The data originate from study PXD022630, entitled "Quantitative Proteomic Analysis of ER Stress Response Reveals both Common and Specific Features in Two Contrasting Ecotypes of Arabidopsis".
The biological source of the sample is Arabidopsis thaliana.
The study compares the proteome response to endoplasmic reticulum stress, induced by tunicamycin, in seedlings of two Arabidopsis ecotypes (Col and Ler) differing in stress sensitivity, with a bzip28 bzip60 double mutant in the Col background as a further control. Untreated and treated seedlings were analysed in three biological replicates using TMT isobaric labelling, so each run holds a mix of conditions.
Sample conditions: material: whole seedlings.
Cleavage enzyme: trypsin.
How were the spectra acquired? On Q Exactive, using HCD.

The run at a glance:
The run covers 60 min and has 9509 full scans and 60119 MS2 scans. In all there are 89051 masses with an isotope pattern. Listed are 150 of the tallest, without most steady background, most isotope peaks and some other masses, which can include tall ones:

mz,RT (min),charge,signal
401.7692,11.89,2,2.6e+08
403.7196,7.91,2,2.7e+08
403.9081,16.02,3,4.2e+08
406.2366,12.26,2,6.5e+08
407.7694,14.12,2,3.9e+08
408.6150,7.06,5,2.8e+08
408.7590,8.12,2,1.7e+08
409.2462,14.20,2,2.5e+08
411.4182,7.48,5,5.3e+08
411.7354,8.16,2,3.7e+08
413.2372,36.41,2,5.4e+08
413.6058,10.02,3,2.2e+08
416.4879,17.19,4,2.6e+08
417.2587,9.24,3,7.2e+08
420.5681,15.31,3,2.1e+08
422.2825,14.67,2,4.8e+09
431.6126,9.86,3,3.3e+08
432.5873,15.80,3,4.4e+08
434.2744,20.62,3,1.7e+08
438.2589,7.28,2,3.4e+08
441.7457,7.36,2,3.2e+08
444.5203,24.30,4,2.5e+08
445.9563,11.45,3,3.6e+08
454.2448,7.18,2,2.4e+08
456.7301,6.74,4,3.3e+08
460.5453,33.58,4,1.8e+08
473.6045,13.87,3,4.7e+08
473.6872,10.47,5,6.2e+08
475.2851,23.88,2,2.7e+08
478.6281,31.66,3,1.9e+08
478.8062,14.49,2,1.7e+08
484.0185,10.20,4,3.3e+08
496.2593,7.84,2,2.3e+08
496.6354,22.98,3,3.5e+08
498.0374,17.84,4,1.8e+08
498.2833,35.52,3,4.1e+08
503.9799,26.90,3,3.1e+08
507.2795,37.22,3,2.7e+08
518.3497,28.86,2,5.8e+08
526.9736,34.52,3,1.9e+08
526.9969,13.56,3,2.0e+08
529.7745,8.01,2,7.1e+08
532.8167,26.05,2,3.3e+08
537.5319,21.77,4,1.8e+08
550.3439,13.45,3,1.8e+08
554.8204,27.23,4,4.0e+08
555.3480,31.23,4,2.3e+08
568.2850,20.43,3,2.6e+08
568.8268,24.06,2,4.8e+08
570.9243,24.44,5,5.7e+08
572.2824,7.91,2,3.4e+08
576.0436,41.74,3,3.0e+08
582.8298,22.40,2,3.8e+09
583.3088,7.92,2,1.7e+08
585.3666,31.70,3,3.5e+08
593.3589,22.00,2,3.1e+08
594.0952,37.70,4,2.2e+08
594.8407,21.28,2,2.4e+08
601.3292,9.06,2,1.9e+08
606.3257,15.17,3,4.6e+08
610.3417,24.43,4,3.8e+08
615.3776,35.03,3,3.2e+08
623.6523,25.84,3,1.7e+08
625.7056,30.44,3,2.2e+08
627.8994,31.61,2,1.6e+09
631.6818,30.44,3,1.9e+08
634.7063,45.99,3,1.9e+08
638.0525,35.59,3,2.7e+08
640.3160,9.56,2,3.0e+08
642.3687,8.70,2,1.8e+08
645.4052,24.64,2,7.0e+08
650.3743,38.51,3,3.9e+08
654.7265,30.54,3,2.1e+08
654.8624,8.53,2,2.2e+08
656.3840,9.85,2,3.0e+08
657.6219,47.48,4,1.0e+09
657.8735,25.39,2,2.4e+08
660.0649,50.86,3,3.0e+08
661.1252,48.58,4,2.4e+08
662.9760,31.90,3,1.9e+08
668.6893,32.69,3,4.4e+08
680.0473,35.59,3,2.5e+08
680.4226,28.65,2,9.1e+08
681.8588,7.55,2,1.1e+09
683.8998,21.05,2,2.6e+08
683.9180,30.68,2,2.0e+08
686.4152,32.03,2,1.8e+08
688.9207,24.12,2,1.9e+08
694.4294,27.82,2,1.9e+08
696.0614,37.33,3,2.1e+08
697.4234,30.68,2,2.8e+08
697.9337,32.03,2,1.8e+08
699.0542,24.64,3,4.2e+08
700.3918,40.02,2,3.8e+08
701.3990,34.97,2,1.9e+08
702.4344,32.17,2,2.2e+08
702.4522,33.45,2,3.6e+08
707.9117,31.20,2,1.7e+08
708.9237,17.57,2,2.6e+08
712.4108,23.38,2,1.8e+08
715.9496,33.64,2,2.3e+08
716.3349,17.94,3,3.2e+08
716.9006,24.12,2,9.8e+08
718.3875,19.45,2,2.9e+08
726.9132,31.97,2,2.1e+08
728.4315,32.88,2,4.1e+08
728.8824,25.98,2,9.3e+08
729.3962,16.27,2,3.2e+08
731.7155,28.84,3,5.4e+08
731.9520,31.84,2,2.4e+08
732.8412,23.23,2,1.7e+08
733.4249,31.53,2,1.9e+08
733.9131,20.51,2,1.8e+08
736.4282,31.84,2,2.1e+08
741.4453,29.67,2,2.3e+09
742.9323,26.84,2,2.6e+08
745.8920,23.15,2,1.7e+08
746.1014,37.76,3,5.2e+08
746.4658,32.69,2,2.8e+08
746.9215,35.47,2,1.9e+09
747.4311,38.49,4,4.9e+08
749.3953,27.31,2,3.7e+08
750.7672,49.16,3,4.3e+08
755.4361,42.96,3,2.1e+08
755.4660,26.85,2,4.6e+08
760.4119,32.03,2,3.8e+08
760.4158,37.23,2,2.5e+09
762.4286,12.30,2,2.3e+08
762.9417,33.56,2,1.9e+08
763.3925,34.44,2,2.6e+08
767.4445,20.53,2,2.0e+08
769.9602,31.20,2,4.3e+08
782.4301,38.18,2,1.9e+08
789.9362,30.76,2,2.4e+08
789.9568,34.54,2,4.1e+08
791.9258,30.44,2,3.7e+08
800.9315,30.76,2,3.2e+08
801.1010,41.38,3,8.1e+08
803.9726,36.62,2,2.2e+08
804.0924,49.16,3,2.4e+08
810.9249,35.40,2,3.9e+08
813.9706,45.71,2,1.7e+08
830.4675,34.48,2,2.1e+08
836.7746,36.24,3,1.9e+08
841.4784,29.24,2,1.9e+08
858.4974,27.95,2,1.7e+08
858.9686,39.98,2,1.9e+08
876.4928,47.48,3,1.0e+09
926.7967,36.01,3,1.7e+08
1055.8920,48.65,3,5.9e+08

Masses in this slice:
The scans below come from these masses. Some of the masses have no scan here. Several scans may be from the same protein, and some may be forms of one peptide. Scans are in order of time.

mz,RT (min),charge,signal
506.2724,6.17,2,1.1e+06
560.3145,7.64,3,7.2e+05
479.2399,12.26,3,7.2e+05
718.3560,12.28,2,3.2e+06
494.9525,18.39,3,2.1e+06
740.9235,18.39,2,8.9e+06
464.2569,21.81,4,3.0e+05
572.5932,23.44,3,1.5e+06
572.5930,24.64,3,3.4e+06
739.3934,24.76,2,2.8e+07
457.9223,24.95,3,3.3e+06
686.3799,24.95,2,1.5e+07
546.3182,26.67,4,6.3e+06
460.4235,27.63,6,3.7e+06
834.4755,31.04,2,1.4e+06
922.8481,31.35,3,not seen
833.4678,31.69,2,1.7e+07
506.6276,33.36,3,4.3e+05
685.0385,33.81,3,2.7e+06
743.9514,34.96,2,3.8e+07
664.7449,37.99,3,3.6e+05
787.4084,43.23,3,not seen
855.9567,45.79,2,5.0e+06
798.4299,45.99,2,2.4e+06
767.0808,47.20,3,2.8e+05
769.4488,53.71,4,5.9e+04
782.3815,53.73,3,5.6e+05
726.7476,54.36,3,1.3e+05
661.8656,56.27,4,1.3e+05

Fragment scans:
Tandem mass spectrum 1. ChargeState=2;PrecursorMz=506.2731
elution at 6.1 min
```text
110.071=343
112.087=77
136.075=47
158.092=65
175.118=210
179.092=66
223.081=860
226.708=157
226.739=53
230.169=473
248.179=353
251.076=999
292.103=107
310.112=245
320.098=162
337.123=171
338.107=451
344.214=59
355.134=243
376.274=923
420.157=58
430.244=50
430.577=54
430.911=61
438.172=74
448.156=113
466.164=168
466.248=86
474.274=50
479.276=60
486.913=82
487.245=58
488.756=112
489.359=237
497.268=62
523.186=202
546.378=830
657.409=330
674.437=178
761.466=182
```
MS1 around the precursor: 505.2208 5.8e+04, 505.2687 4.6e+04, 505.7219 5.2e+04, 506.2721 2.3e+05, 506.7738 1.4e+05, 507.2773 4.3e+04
Best match: none found

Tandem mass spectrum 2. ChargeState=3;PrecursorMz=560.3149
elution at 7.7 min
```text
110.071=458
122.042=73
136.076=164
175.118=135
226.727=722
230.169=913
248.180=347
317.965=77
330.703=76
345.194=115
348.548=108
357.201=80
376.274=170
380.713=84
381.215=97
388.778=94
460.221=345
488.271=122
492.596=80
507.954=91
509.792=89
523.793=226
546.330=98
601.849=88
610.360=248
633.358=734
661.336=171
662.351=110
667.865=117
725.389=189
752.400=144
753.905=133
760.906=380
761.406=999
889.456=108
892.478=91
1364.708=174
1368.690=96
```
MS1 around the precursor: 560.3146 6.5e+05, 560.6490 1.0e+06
Best match: [TMT6plex]-DDQTK[TMT6plex]PC[Carbamidomethyl]K[TMT6plex] (99%)
Protein: Large ribosomal subunit protein uL3z (ARP1, P17094)
Interpreted peaks:
230.169	whole tag
345.194	b1
376.274	y1
460.221	b2
523.793	b5^2
546.330	y5^2
601.849	y6-NH3^2
610.360	y6^2
633.358	y3
667.865	y7^2

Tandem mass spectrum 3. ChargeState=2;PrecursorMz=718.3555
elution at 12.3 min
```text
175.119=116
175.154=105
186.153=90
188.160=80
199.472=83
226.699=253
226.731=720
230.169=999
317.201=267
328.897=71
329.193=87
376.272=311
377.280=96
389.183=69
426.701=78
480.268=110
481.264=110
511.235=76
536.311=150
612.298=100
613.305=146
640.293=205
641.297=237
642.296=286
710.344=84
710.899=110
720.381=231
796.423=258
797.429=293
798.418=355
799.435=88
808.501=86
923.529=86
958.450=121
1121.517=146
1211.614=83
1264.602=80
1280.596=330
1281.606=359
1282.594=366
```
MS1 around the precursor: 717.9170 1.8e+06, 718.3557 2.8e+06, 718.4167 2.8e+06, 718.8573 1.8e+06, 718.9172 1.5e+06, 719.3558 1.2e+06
Best match: [TMT6plex]-SYC[Carbamidomethyl]PYC[Carbamidomethyl]K[TMT6plex] (99%)
Protein: Glutaredoxin-C4 (GRXC4, Q8LFQ6)
Interpreted peaks:
230.169	whole tag
317.201	b1
376.272	y1
377.280	y1 13C
480.268	b2
536.311	y2
612.298	a3
640.293	b3
796.423	y4

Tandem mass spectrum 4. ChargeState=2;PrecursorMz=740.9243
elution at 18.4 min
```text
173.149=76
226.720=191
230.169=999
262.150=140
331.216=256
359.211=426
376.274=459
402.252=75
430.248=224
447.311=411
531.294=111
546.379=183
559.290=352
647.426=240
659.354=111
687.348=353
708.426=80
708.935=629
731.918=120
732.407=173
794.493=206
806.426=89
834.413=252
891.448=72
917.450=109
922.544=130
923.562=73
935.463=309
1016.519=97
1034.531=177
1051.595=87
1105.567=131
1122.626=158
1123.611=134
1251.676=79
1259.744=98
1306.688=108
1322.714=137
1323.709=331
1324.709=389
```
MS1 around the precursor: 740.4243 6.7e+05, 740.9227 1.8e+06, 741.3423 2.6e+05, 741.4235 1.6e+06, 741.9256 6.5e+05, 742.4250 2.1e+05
Best match: [TMT6plex]-EAEQFTVAK[TMT6plex] (99%)
Protein: Pectinesterase/pectinesterase inhibitor 18 (PME18, Q1JPL7)
Interpreted peaks:
230.169	whole tag
331.216	a1
359.211	b1
376.274	y1
402.252	a2
430.248	b2
447.311	y2
531.294	a3
546.379	y3
559.290	b3
647.426	y4
659.354	a4
687.348	b4
731.918	parent-H2O^2
732.407	parent-NH3^2
794.493	y5
806.426	a5
834.413	b5
917.450	b6-H2O
922.544	y6
923.562	y6 13C
935.463	b6
1016.519	b7-H2O
1034.531	b7
1051.595	y7
1105.567	b8
1122.626	y8
1123.611	y8 13C

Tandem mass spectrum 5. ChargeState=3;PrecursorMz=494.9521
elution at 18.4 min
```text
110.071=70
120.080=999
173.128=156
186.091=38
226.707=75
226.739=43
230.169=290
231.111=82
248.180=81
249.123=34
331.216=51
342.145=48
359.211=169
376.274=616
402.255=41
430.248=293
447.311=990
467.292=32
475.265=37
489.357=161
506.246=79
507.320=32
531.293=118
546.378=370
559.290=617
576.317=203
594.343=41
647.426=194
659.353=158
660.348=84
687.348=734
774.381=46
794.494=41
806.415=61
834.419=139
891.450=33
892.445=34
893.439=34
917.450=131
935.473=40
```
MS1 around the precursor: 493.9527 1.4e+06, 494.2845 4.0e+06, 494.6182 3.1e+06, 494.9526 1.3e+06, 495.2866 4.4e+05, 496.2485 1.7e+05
Best match: [TMT6plex]-EAEQFTVAK[TMT6plex] selected as M+2 (99%)
Protein: Pectinesterase/pectinesterase inhibitor 18 (PME18, Q1JPL7)
Interpreted peaks:
120.080	immonium F
230.169	whole tag
231.111	int(FT-H2O)
249.123	int(FT)
331.216	a1
359.211	b1
376.274	y1
402.255	a2
430.248	b2
447.311	y2
531.293	a3
546.378	y3
559.290	b3
647.426	y4
659.353	a4
660.348	a4 13C
687.348	b4
794.494	y5
806.415	a5
834.419	b5
917.450	b6-H2O

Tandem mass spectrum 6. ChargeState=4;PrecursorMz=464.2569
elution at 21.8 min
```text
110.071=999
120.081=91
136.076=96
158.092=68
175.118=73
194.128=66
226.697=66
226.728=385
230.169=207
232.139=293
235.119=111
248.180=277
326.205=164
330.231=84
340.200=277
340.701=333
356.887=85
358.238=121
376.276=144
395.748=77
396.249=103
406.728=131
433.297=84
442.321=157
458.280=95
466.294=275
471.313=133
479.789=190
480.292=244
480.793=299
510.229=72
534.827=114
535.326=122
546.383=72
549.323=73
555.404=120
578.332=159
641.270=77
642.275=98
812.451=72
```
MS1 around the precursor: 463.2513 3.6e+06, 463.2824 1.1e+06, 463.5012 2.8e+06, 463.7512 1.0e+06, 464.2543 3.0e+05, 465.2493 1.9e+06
Best match: [TMT6plex]-GALDGGLDIPHSDK[TMT6plex] selected as M+1 (80%)
Protein: Large ribosomal subunit protein uL18z (RPL5A, Q8LBI1) (or a close relative), if the peptide is right
Interpreted peaks:
110.071	immonium H
230.169	whole tag
330.231	a2
376.276	y1
406.728	y5^2
471.313	b3
578.332	y3
812.451	y5

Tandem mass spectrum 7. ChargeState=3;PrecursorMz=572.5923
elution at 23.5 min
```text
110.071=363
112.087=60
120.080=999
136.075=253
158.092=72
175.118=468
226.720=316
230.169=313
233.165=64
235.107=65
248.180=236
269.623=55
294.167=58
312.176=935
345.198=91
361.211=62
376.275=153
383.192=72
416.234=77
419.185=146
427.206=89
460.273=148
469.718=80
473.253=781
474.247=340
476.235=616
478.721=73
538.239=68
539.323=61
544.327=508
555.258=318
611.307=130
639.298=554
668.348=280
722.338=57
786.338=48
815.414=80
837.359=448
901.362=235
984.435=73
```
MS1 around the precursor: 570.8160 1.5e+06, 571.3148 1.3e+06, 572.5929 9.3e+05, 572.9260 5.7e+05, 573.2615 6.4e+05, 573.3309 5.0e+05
Best match: [TMT6plex]-MDYM[Oxidation]DFIQDHR (99%)
Protein: Glucose-1-phosphate adenylyltransferase large subunit 1, chloroplastic (ADG2, P55229)
Interpreted peaks:
110.071	immonium H
112.087	immonium R-NH3
120.080	immonium F
136.075	immonium Y
158.092	y1-NH3
175.118	y1
230.169	whole tag
269.623	y4-NH3^2
294.167	y2-H2O
312.176	y2
361.211	b1
427.206	y3
476.235	b2
538.239	y4-NH3
555.258	y4
611.307	a3
639.298	b3
668.348	y5
722.338	b4-CH4SO
786.338	b4
815.414	y6
837.359	b5-CH4SO
901.362	b5
984.435	b6-CH4SO

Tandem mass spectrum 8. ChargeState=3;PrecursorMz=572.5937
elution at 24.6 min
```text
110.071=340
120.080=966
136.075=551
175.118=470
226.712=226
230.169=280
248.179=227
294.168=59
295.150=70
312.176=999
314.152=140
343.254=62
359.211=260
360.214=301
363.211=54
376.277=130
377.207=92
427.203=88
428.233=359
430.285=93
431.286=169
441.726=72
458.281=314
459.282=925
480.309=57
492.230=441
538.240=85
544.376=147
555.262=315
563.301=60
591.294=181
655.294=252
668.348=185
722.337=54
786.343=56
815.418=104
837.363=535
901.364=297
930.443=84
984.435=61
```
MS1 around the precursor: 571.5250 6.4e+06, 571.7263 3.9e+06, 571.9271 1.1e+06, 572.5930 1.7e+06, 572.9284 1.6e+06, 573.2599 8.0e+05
The same precursor as scan 7. A modification may sit on another residue here, which would move the fragments between the two sites. Recurring here: that scan's b4, b5, y1, y2, y3, y4, y5 and y6.
Best match: [TMT6plex]-M[Oxidation]DYMDFIQDHR (99%)
Protein: Glucose-1-phosphate adenylyltransferase large subunit 1, chloroplastic (ADG2, P55229)
Interpreted peaks:
110.071	immonium H
120.080	immonium F
136.075	immonium Y
175.118	y1
230.169	whole tag
294.168	y2-H2O
295.150	y2-NH3
312.176	y2
377.207	b1
427.203	y3
428.233	b2-CH4SO
492.230	b2
538.240	y4-NH3
555.262	y4
591.294	b3-CH4SO
655.294	b3
668.348	y5
722.337	b4-CH4SO
786.343	b4
815.418	y6
837.363	b5-CH4SO
901.364	b5
930.443	y7
984.435	b6-CH4SO

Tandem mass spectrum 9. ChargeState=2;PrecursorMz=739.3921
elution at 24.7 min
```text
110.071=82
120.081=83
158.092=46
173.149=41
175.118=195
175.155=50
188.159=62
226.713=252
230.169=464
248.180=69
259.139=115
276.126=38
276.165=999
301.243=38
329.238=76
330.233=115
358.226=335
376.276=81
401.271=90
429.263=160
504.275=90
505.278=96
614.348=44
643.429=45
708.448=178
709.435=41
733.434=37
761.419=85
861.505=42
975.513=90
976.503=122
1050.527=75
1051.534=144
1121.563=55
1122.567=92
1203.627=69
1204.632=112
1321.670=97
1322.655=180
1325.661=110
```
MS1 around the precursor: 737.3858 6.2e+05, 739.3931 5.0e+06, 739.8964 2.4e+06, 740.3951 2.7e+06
Best match: unassigned

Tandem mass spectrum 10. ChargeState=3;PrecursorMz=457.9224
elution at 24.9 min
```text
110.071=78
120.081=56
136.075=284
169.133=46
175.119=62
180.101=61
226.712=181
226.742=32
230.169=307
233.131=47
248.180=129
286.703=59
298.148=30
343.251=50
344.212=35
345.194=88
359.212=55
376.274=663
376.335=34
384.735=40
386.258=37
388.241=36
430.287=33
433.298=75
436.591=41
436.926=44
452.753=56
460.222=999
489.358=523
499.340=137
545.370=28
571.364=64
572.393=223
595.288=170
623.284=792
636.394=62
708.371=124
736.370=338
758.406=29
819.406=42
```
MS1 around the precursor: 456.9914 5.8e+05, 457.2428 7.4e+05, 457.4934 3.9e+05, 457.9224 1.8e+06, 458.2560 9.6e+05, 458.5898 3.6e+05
Best match: [TMT6plex]-DDYLM[Oxidation]IK[TMT6plex] (99%)
Protein: Large ribosomal subunit protein uL3z (ARP1, P17094)
Interpreted peaks:
136.075	immonium Y
230.169	whole tag
345.194	b1
376.274	y1
436.591	parent-CH4SO^3
436.926	parent-CH4SO^3 13C
460.222	b2
489.358	y2
572.393	y3-CH4SO
595.288	a3
623.284	b3
636.394	y3
708.371	a4
736.370	b4
819.406	b5-CH4SO

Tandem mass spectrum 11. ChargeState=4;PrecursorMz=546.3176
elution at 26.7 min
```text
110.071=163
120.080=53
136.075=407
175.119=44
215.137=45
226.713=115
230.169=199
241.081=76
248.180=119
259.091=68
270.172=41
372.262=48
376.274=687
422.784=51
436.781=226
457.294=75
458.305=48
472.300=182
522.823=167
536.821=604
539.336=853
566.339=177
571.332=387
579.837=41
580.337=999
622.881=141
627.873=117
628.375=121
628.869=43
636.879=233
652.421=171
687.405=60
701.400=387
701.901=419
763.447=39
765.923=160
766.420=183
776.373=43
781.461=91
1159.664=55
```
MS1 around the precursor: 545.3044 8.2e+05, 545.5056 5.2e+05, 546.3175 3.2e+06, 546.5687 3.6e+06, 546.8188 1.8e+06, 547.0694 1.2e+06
Best match: [TMT6plex]-K[TMT6plex]GVEAESIEELYK[TMT6plex] (99%)
Protein: Large ribosomal subunit protein uL18z (RPL5A, Q8LBI1)
Interpreted peaks:
136.075	immonium Y
230.169	whole tag
241.081	int(EE-H2O)
259.091	int(EE)
270.172	y2^2
372.262	b3^2
376.274	y1
436.781	b4^2
472.300	b5^2
536.821	b6^2
539.336	y2
571.332	b7-H2O^2
580.337	b7^2
627.873	b8-H2O^2
628.375	b8-H2O^2 13C
628.869	b8-H2O^2 13C2
636.879	b8^2
652.421	y3
701.400	b9^2
701.901	b9^2 13C
763.447	y4-H2O
765.923	b10^2
766.420	b10^2 13C
781.461	y4
1159.664	b7

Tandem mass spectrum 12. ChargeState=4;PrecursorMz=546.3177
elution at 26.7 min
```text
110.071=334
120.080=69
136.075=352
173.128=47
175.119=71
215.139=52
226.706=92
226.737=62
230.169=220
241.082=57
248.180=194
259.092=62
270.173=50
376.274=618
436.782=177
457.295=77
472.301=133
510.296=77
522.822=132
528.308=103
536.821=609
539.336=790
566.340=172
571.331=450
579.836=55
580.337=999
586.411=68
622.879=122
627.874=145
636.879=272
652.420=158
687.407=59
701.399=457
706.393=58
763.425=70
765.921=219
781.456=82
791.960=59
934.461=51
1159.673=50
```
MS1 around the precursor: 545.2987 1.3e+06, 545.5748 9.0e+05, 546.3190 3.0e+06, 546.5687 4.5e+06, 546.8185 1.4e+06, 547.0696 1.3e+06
Same precursor as scan 11 and at about the same time. Recurring here: scan 11's b8^2, b9^2, b10^2, y1, y2, y2^2, y3 and y4.
Best match: [TMT6plex]-K[TMT6plex]GVEAESIEELYK[TMT6plex] (99%)
Protein: Large ribosomal subunit protein uL18z (RPL5A, Q8LBI1)
Interpreted peaks:
136.075	immonium Y
230.169	whole tag
241.082	int(EE-H2O)
259.092	int(EE)
270.173	y2^2
376.274	y1
436.782	b4^2
472.301	b5^2
528.308	b6-NH3^2
536.821	b6^2
539.336	y2
571.331	b7-H2O^2
580.337	b7^2
627.874	b8-H2O^2
636.879	b8^2
652.420	y3
701.399	b9^2
765.921	b10^2
781.456	y4
1159.673	b7

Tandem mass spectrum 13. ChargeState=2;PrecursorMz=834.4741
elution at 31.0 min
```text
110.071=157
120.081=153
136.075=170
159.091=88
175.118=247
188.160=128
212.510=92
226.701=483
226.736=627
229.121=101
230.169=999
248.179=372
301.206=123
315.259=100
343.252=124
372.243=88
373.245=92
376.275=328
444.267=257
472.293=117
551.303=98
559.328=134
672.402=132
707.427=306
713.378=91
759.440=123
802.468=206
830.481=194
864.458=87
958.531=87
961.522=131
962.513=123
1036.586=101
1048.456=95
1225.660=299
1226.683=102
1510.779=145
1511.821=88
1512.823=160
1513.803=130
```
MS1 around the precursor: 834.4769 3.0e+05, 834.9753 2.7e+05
Best match: [TMT6plex]-LESISAMPAYK[TMT6plex] (99%)
Protein: Nuclear pore complex protein NUP98A (NUP98A, Q8RY25)
Interpreted peaks:
136.075	immonium Y
230.169	whole tag
315.259	a1
343.252	b1
376.275	y1
472.293	b2
559.328	b3
707.427	y4
759.440	b5
830.481	b6
961.522	b7
962.513	b7 13C

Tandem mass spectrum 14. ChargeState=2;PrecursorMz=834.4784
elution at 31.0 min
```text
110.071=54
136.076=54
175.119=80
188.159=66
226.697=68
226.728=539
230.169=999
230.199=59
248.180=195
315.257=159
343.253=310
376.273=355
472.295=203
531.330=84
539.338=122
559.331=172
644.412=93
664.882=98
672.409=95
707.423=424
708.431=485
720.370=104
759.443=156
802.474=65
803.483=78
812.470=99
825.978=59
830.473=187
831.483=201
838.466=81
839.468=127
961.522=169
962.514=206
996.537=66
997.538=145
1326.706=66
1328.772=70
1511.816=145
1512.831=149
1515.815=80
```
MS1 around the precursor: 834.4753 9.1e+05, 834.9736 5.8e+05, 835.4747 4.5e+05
Same precursor as scan 13 and at about the same time. Shared peaks include that scan's b1, b2, b3, b5, b6, b7, y1 and y4.
Best match: [TMT6plex]-LESISAMPAYK[TMT6plex] (90%)
Protein: Nuclear pore complex protein NUP98A (NUP98A, Q8RY25)
Interpreted peaks:
136.076	immonium Y
230.169	whole tag
315.257	a1
343.253	b1
376.273	y1
472.295	b2
531.330	a3
539.338	y2
559.331	b3
644.412	a4
672.409	b4
707.423	y4
759.443	b5
802.474	a6
812.470	b6-H2O
830.473	b6
838.466	y5
961.522	b7
996.537	y7

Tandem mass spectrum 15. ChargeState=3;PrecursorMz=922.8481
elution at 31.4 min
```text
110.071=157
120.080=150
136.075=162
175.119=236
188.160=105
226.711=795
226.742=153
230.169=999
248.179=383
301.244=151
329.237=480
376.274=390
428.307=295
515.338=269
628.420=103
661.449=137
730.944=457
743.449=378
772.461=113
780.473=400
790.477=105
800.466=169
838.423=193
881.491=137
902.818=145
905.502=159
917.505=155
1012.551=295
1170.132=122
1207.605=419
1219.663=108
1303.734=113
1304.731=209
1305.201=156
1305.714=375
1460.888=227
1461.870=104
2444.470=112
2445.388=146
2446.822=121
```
Best match: [TMT6plex]-VVSIDGYEDVPTK[TMT6plex]DETALK[TMT6plex] (99%)
Protein: Germination-specific cysteine protease 1 (GCP1, Q94B08)
Interpreted peaks:
136.075	immonium Y
230.169	whole tag
301.244	a1
329.237	b1
376.274	y1
428.307	b2
515.338	b3
628.420	b4
661.449	y4
730.944	y9^2
743.449	b5
772.461	y5-H2O
780.473	y10^2
790.477	y5
800.466	b6
905.502	y6
1012.551	y14^2
1170.132	y17^2
1207.605	b9
1219.663	y18^2
1460.888	y9
1461.870	y9 13C

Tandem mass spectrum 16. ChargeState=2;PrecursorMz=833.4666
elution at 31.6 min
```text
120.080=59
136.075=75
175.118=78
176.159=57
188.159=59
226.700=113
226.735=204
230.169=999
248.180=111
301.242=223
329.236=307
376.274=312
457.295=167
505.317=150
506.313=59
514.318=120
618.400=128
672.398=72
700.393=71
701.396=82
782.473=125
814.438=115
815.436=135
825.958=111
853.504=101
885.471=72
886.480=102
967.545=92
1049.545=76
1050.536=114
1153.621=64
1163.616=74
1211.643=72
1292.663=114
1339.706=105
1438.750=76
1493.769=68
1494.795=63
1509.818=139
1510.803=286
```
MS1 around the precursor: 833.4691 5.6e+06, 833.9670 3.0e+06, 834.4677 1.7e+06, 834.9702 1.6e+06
Best match: [TMT6plex]-VQGWNAYLEK[TMT6plex] (99%)
Protein: Uridine 5'-monophosphate synthase (PYRE-F, Q42586)
Interpreted peaks:
136.075	immonium Y
230.169	whole tag
301.242	a1
329.236	b1
376.274	y1
457.295	b2
505.317	y2
506.313	y2 13C
514.318	b3
618.400	y3
672.398	a4
700.393	b4
814.438	b5
885.471	b6

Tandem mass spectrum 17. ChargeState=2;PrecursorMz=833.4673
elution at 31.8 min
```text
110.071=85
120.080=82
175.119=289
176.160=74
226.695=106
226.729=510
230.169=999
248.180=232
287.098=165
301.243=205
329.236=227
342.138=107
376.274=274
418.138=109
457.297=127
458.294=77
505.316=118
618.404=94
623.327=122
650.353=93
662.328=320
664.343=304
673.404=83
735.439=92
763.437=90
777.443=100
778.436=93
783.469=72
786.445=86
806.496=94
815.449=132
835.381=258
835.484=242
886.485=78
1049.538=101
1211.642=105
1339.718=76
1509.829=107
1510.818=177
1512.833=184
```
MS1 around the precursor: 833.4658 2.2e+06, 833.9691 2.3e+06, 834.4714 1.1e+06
Same precursor as scan 16 and at about the same time. Recurring here: scan 16's b1, b2, y1, y2 and y3.
Best match: [TMT6plex]-VQGWNAYLEK[TMT6plex] (99%)
Protein: Uridine 5'-monophosphate synthase (PYRE-F, Q42586)
Interpreted peaks:
230.169	whole tag
301.243	a1
329.236	b1
376.274	y1
457.297	b2
458.294	b2 13C
505.316	y2
618.404	y3
763.437	y4-H2O
835.484	y5-NH3

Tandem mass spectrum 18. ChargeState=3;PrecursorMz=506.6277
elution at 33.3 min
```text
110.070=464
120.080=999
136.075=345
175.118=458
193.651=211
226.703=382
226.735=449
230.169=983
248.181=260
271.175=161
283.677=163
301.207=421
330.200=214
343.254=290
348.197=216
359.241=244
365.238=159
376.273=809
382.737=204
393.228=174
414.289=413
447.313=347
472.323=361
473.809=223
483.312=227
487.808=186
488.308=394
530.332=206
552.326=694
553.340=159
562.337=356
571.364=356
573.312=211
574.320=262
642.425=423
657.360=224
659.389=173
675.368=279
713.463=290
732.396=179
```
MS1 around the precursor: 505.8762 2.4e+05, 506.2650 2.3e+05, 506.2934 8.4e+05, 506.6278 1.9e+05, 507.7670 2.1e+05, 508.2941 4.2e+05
Best match: [TMT6plex]-AIC[Carbamidomethyl]TEAGLLALR selected as M+1 (99%)
Protein: 26S proteasome regulatory subunit 4 homolog A (RPT2A, Q9SZD4) (or a close relative)
Interpreted peaks:
175.118	y1
230.169	whole tag
271.175	y2-NH3
301.207	b1
359.241	y3
414.289	b2
472.323	y4
574.320	b3
642.425	y6
657.360	b4-H2O
675.368	b4
713.463	y7

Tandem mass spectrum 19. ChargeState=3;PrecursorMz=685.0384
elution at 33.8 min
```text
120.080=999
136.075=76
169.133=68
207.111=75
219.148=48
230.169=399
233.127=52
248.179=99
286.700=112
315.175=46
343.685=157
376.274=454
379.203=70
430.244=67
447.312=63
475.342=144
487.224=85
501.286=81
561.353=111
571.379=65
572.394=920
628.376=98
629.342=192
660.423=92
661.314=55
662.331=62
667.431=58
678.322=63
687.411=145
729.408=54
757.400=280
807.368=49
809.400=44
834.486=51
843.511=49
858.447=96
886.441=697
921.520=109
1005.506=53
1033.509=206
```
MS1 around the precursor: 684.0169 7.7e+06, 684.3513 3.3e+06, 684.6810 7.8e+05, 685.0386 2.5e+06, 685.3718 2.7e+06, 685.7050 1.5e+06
Best match: [TMT6plex]-AEAQGAEFVSFDPVK[TMT6plex] (99%)
Protein: Nuclear pore complex protein NUP98A (NUP98A, Q8RY25)
Interpreted peaks:
120.080	immonium F
230.169	whole tag
286.700	y3^2
376.274	y1
430.244	b2
475.342	y2
501.286	b3
572.394	y3
629.342	b4
729.408	a6
757.400	b6
834.486	y5
858.447	a7
886.441	b7
921.520	y6
1005.506	a8
1033.509	b8

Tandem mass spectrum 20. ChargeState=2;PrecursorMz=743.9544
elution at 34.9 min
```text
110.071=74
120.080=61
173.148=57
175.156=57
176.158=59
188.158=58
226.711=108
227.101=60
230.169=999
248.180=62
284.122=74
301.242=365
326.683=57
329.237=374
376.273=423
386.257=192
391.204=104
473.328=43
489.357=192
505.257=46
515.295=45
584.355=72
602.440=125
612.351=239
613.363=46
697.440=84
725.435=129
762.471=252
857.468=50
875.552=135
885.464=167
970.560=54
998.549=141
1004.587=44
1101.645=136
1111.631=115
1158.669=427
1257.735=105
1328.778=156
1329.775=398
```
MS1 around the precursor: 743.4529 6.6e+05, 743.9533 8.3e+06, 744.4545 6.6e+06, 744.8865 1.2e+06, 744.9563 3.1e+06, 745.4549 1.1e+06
Best match: [TMT6plex]-VGPEIC[Carbamidomethyl]LLK[TMT6plex] (99%)
Protein: Uridine 5'-monophosphate synthase (PYRE-F, Q42586)
Interpreted peaks:
227.101	int(PE)
230.169	whole tag
284.122	int(GPE)
301.242	a1
329.237	b1
376.273	y1
386.257	b2
489.357	y2
584.355	a4
602.440	y3
612.351	b4
613.363	b4 13C
697.440	a5
725.435	b5
762.471	y4
857.468	a6
875.552	y5
885.464	b6
970.560	a7
998.549	b7
1004.587	y6
1101.645	y7
1111.631	b8
1158.669	y8

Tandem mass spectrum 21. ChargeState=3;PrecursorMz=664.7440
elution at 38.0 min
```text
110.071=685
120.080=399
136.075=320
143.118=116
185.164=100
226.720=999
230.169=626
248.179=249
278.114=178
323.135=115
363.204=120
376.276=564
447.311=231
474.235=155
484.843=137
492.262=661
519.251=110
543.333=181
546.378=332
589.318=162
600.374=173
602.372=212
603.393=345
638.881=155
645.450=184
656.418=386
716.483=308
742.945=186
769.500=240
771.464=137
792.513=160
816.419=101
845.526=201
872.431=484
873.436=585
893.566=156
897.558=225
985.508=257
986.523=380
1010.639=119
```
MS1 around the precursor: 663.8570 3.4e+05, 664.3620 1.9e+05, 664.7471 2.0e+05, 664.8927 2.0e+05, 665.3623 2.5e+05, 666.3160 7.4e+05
Best match: [TMT6plex]-EALILQLHEIGAVK[TMT6plex] (99%)
Protein: Uridine 5'-monophosphate synthase (PYRE-F, Q42586)
Interpreted peaks:
110.071	immonium H
230.169	whole tag
376.276	y1
543.333	b3
546.378	y3
603.393	y4
638.881	b9^2
656.418	b4
716.483	y5
769.500	b5
845.526	y6
897.558	b6
1010.639	b7

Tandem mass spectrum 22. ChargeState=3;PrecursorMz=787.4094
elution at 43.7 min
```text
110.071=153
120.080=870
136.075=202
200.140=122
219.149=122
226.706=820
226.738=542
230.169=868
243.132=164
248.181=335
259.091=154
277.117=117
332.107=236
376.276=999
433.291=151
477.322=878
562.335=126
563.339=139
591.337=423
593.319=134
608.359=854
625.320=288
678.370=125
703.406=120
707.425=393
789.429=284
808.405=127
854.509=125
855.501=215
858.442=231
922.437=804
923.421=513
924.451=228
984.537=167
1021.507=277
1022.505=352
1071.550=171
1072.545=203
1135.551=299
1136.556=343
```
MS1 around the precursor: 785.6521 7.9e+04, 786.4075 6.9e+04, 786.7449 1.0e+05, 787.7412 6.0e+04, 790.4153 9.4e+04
Best match: [TMT6plex]-M[Oxidation]TLSEDVNLEEFVMTK[TMT6plex] (99%)
Protein: 26S proteasome regulatory subunit 4 homolog A (RPT2A, Q9SZD4)
Interpreted peaks:
120.080	immonium F
230.169	whole tag
243.132	int(LE)
259.091	int(EE)
277.117	int(EF)
332.107	int(SED)
376.276	y1
477.322	y2
563.339	a3
591.337	b3
608.359	y3
678.370	b4
707.425	y4
854.509	y5
858.442	b6-CH4SO
922.437	b6
1021.507	b7
1022.505	b7 13C
1071.550	b8-CH4SO
1072.545	b8-CH4SO 13C
1135.551	b8
1136.556	b8 13C

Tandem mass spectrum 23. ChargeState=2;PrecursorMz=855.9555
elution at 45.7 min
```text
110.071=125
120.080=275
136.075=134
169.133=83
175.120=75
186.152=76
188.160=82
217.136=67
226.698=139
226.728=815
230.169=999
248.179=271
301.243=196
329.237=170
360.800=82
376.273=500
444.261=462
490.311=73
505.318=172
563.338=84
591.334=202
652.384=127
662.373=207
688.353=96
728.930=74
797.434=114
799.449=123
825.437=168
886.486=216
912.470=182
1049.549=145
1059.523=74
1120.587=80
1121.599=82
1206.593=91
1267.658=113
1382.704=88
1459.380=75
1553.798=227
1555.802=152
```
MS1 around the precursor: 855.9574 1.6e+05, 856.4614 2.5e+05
Best match: [TMT6plex]-VDFAYSFFEK[TMT6plex] (99%)
Protein: Large ribosomal subunit protein uL3z (ARP1, P17094)
Interpreted peaks:
120.080	immonium F
136.075	immonium Y
230.169	whole tag
301.243	a1
329.237	b1
376.273	y1
444.261	b2
505.318	y2
563.338	a3
591.334	b3
652.384	y3
662.373	b4
797.434	a5
799.449	y4
825.437	b5
886.486	y5
912.470	b6
1049.549	y6
1059.523	b7
1120.587	y7
1121.599	y7 13C
1206.593	b8
1267.658	y8
1382.704	y9

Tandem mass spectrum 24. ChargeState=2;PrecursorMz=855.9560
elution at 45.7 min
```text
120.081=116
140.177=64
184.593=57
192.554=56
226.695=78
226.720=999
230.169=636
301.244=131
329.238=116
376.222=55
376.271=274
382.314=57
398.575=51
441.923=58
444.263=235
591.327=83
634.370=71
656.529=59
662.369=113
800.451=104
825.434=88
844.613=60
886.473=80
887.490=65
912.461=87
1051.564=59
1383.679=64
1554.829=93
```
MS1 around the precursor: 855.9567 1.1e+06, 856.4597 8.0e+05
The same precursor as scan 23 and at about the same time. Shared peaks include that scan's b1, b2, b3, b4, b5, b6, y1 and y5.
Best match: [TMT6plex]-VDFAYSFFEK[TMT6plex] (99%)
Protein: Large ribosomal subunit protein uL3z (ARP1, P17094)
Interpreted peaks:
120.081	immonium F
230.169	whole tag
301.244	a1
329.238	b1
376.271	y1
444.263	b2
591.327	b3
634.370	y3-H2O
662.369	b4
825.434	b5
886.473	y5
887.490	y5 13C
912.461	b6

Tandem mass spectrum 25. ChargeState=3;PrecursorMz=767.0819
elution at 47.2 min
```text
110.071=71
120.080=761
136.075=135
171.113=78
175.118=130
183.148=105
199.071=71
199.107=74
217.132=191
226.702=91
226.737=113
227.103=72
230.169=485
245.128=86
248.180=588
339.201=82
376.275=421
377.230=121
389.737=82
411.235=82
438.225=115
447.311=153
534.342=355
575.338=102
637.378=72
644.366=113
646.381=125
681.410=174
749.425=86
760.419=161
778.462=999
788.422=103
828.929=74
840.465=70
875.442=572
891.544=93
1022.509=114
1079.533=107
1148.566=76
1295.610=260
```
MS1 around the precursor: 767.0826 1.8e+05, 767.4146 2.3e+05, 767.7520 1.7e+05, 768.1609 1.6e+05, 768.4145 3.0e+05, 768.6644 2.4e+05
Best match: [TMT6plex]-FPTANDFGSEIIPFSAK[TMT6plex] (99%)
Protein: Glucose-1-phosphate adenylyltransferase large subunit 1, chloroplastic (ADG2, P55229)
Interpreted peaks:
120.080	immonium F
171.113	int(PT-CO)
199.107	int(PT)
217.132	int(PF-CO)
230.169	whole tag
245.128	int(PF)
376.275	y1
389.737	y5^2
447.311	y2
534.342	y3
575.338	b3
646.381	b4
681.410	y4
760.419	b5
778.462	y5
875.442	b6
891.544	y6
1022.509	b7
1079.533	b8
1148.566	b9-H2O
1295.610	b10

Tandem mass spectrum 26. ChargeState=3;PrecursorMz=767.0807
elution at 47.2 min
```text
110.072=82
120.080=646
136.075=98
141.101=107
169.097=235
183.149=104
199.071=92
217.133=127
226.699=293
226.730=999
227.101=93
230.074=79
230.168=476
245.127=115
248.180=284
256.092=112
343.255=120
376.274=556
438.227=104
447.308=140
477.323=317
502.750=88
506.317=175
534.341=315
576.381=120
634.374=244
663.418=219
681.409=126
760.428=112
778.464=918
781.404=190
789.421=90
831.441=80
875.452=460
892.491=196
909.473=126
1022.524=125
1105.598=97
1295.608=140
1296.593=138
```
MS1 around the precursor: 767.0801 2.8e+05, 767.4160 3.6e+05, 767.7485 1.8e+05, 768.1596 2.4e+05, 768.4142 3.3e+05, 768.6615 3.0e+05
Same precursor as scan 25 and at about the same time. Recurring here: scan 25's b6, b7, b10, y1, y2, y3, y4 and y5.
Best match: [TMT6plex]-FPTANDFGSEIIPFSAK[TMT6plex] (99%)
Protein: Glucose-1-phosphate adenylyltransferase large subunit 1, chloroplastic (ADG2, P55229)
Interpreted peaks:
120.080	immonium F
217.133	int(PF-CO)
230.074	int(ND)
230.168	whole tag
245.127	int(PF)
376.274	y1
447.308	y2
534.341	y3
681.409	y4
760.428	b5
778.464	y5
875.452	b6
1022.524	b7
1295.608	b10
1296.593	b10 13C
Likely interfering peptide: [TMT6plex]-LYQM[Oxidation]QQNGTLLFPAINVNDSVTK[TMT6plex]/4 at m/z 767.92, with y2 477.323, b2 506.317, y3 576.381, b3 634.374, y4 663.418, b4 781.404, y6 892.491, b5 909.473, y8 1105.598

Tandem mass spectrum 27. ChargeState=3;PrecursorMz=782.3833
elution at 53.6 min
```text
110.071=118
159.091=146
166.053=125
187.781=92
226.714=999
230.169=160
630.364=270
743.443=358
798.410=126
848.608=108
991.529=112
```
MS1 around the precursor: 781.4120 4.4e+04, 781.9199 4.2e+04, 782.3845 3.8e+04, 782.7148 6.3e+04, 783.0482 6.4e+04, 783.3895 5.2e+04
Best match: [TMT6plex]-TEGLIPLQMMHDIIDNEM[Oxidation] (55%)
Protein: Thioredoxin-like protein CITRX, chloroplastic (CITRX, Q9M7X9), if the peptide is right
Interpreted peaks:
110.071	immonium H
166.053	y1
230.169	whole tag
630.364	b4
743.443	b5
798.410	b12^2

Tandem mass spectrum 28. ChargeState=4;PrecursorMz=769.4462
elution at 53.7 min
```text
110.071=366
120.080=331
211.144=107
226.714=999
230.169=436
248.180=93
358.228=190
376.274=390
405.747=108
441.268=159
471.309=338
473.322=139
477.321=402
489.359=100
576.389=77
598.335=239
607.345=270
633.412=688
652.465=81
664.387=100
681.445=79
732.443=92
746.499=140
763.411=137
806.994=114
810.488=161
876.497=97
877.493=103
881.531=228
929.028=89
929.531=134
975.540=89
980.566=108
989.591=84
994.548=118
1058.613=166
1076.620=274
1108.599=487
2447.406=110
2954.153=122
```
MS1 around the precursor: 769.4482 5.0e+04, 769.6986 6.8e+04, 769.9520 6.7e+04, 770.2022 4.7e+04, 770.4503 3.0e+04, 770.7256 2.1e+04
Best match: [TMT6plex]-QIPIEAVFQK[TMT6plex]DEMIDIIGVTK[TMT6plex] (99%)
Protein: Large ribosomal subunit protein uL3z (ARP1, P17094)
Interpreted peaks:
120.080	immonium F
211.144	int(IP)
230.169	whole tag
358.228	b1
376.274	y1
471.309	b2
477.321	y2
576.389	y3
633.412	y4
681.445	b4
746.499	y5
806.994	b10^2
810.488	b5
881.531	b6
929.028	b12^2
929.531	b12^2 13C
994.548	b13^2
1108.599	b15^2

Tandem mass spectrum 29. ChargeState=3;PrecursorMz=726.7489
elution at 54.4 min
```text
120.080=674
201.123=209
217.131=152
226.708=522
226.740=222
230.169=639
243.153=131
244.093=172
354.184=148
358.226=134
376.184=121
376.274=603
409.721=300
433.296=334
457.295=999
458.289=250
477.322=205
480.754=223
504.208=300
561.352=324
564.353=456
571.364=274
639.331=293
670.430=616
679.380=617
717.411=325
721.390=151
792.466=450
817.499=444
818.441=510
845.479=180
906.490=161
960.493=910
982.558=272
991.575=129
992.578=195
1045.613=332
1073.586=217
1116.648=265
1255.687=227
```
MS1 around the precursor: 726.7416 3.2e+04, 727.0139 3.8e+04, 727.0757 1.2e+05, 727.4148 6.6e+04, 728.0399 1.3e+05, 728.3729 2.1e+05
Best match: [TMT6plex]-QVPYQDILSILDSTK[TMT6plex] (99%)
Protein: P-loop containing nucleoside triphosphate hydrolases superfamily protein (At2g01460, F4INB5)
Interpreted peaks:
201.123	int(LS)
230.169	whole tag
244.093	int(QD)
358.226	b1
376.274	y1
457.295	b2
477.322	y2
504.208	int(PYQD)
564.353	y3
679.380	y4
717.411	b4
792.466	y5
960.493	b6
992.578	y7
1073.586	b7
1255.687	b9-H2O
Likely interfering peptide: [TMT6plex]-LDLVFLDAPFPC[Carbamidomethyl]QGK[TMT6plex]/3 at m/z 726.74, with y2 433.296, y3 561.352, b3 571.364, b4 670.430, y4 721.390, b5 817.499, y5 818.441, b7 1045.613, b8 1116.648

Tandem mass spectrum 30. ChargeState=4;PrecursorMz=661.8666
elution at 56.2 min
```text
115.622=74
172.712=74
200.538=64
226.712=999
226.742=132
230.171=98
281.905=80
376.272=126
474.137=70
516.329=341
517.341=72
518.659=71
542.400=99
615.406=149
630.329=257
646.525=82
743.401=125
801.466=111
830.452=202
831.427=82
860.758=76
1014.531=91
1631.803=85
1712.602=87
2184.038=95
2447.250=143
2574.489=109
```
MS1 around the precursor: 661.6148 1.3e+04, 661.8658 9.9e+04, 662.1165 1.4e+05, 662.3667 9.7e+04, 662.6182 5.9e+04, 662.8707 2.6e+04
Best match: [TMT6plex]-VADDLSPSIVFIDEIDAVGT[Dehydrated]K[TMT6plex] (40%)
Protein: 26S proteasome regulatory subunit 4 homolog A (RPT2A, Q9SZD4) (or a close relative), if the peptide is right
Interpreted peaks:
230.171	whole tag
376.272	y1
516.329	y3
517.341	y3 13C
615.406	y4
630.329	b4
743.401	b5
801.466	y6
830.452	b6
1014.531	b8

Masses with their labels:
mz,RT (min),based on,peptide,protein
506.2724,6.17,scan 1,unlabelled,-
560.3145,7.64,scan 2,[TMT6plex]-DDQTK[TMT6plex]PC[Carbamidomethyl]K[TMT6plex],ARP1
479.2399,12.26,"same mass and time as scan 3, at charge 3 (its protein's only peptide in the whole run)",[TMT6plex]-SYC[Carbamidomethyl]PYC[Carbamidomethyl]K[TMT6plex],GRXC4 (rests on one peptide)
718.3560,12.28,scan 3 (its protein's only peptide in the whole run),[TMT6plex]-SYC[Carbamidomethyl]PYC[Carbamidomethyl]K[TMT6plex],GRXC4 (rests on one peptide)
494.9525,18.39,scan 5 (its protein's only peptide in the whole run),[TMT6plex]-EAEQFTVAK[TMT6plex] selected as M+2,PME18 (rests on one peptide)
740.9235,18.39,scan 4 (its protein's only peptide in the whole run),[TMT6plex]-EAEQFTVAK[TMT6plex],PME18 (rests on one peptide)
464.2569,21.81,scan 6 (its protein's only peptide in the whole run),[TMT6plex]-GALDGGLDIPHSDK[TMT6plex] selected as M+1 (uncertain),"RPL5A (or a close relative), if the peptide is right (rests on one peptide)"
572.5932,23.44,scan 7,[TMT6plex]-MDYM[Oxidation]DFIQDHR,ADG2
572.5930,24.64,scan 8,[TMT6plex]-M[Oxidation]DYMDFIQDHR,ADG2
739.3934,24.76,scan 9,unlabelled,-
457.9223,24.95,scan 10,[TMT6plex]-DDYLM[Oxidation]IK[TMT6plex],ARP1
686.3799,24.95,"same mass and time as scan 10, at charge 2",[TMT6plex]-DDYLM[Oxidation]IK[TMT6plex],ARP1
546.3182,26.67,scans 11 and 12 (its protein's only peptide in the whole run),[TMT6plex]-K[TMT6plex]GVEAESIEELYK[TMT6plex],RPL5A (rests on one peptide)
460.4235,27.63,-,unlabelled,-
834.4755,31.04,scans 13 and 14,[TMT6plex]-LESISAMPAYK[TMT6plex],NUP98A
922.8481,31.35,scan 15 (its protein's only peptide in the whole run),[TMT6plex]-VVSIDGYEDVPTK[TMT6plex]DETALK[TMT6plex],GCP1 (rests on one peptide)
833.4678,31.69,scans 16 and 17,[TMT6plex]-VQGWNAYLEK[TMT6plex],PYRE-F
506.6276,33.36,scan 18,[TMT6plex]-AIC[Carbamidomethyl]TEAGLLALR selected as M+1,RPT2A (or a close relative)
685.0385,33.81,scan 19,[TMT6plex]-AEAQGAEFVSFDPVK[TMT6plex],NUP98A
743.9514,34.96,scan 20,[TMT6plex]-VGPEIC[Carbamidomethyl]LLK[TMT6plex],PYRE-F
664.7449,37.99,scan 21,[TMT6plex]-EALILQLHEIGAVK[TMT6plex],PYRE-F
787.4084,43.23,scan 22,[TMT6plex]-M[Oxidation]TLSEDVNLEEFVMTK[TMT6plex],RPT2A
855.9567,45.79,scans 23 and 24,[TMT6plex]-VDFAYSFFEK[TMT6plex],ARP1
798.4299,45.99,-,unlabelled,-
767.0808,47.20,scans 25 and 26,[TMT6plex]-FPTANDFGSEIIPFSAK[TMT6plex],ADG2
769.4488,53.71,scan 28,[TMT6plex]-QIPIEAVFQK[TMT6plex]DEMIDIIGVTK[TMT6plex],ARP1
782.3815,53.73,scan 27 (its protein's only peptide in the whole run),[TMT6plex]-TEGLIPLQMMHDIIDNEM[Oxidation] (uncertain),"CITRX, if the peptide is right (rests on one peptide)"
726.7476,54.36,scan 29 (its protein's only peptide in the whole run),[TMT6plex]-QVPYQDILSILDSTK[TMT6plex],P-loop containing nucleoside triphosphate hydrolases superfamily protein (F4INB5) (rests on one peptide)
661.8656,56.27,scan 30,[TMT6plex]-VADDLSPSIVFIDEIDAVGT[Dehydrated]K[TMT6plex] (only a guess),"RPT2A (or a close relative), if the peptide is right"

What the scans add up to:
- Scans 2, 10, 23, 24 and 28: 4 peptides of Large ribosomal subunit protein uL3z (ARP1, P17094). These scans cover residues 35-42, 195-225 and 323-329 of its 389 residues.
- Scans 7, 8, 25 and 26: 2 peptides of Glucose-1-phosphate adenylyltransferase large subunit 1, chloroplastic (ADG2, P55229). These scans cover residues 223-233 and 321-337 of its 522 residues.
- Scans 13, 14 and 19: 2 peptides of Nuclear pore complex protein NUP98A (NUP98A, Q8RY25). These scans cover residues 369-379 and 1003-1017 of its 1041 residues.
- Scans 16, 17, 20 and 21: 3 peptides of Uridine 5'-monophosphate synthase (PYRE-F, Q42586). These scans cover residues 5-18, 264-272 and 464-473 of its 476 residues.
- Scans 18 and 22: 2 peptides of 26S proteasome regulatory subunit 4 homolog A (RPT2A, Q9SZD4). These scans cover residues 375-390 and 400-411 of its 443 residues. 1 of the peptides could also come from a close relative. Scan 30 may belong here too.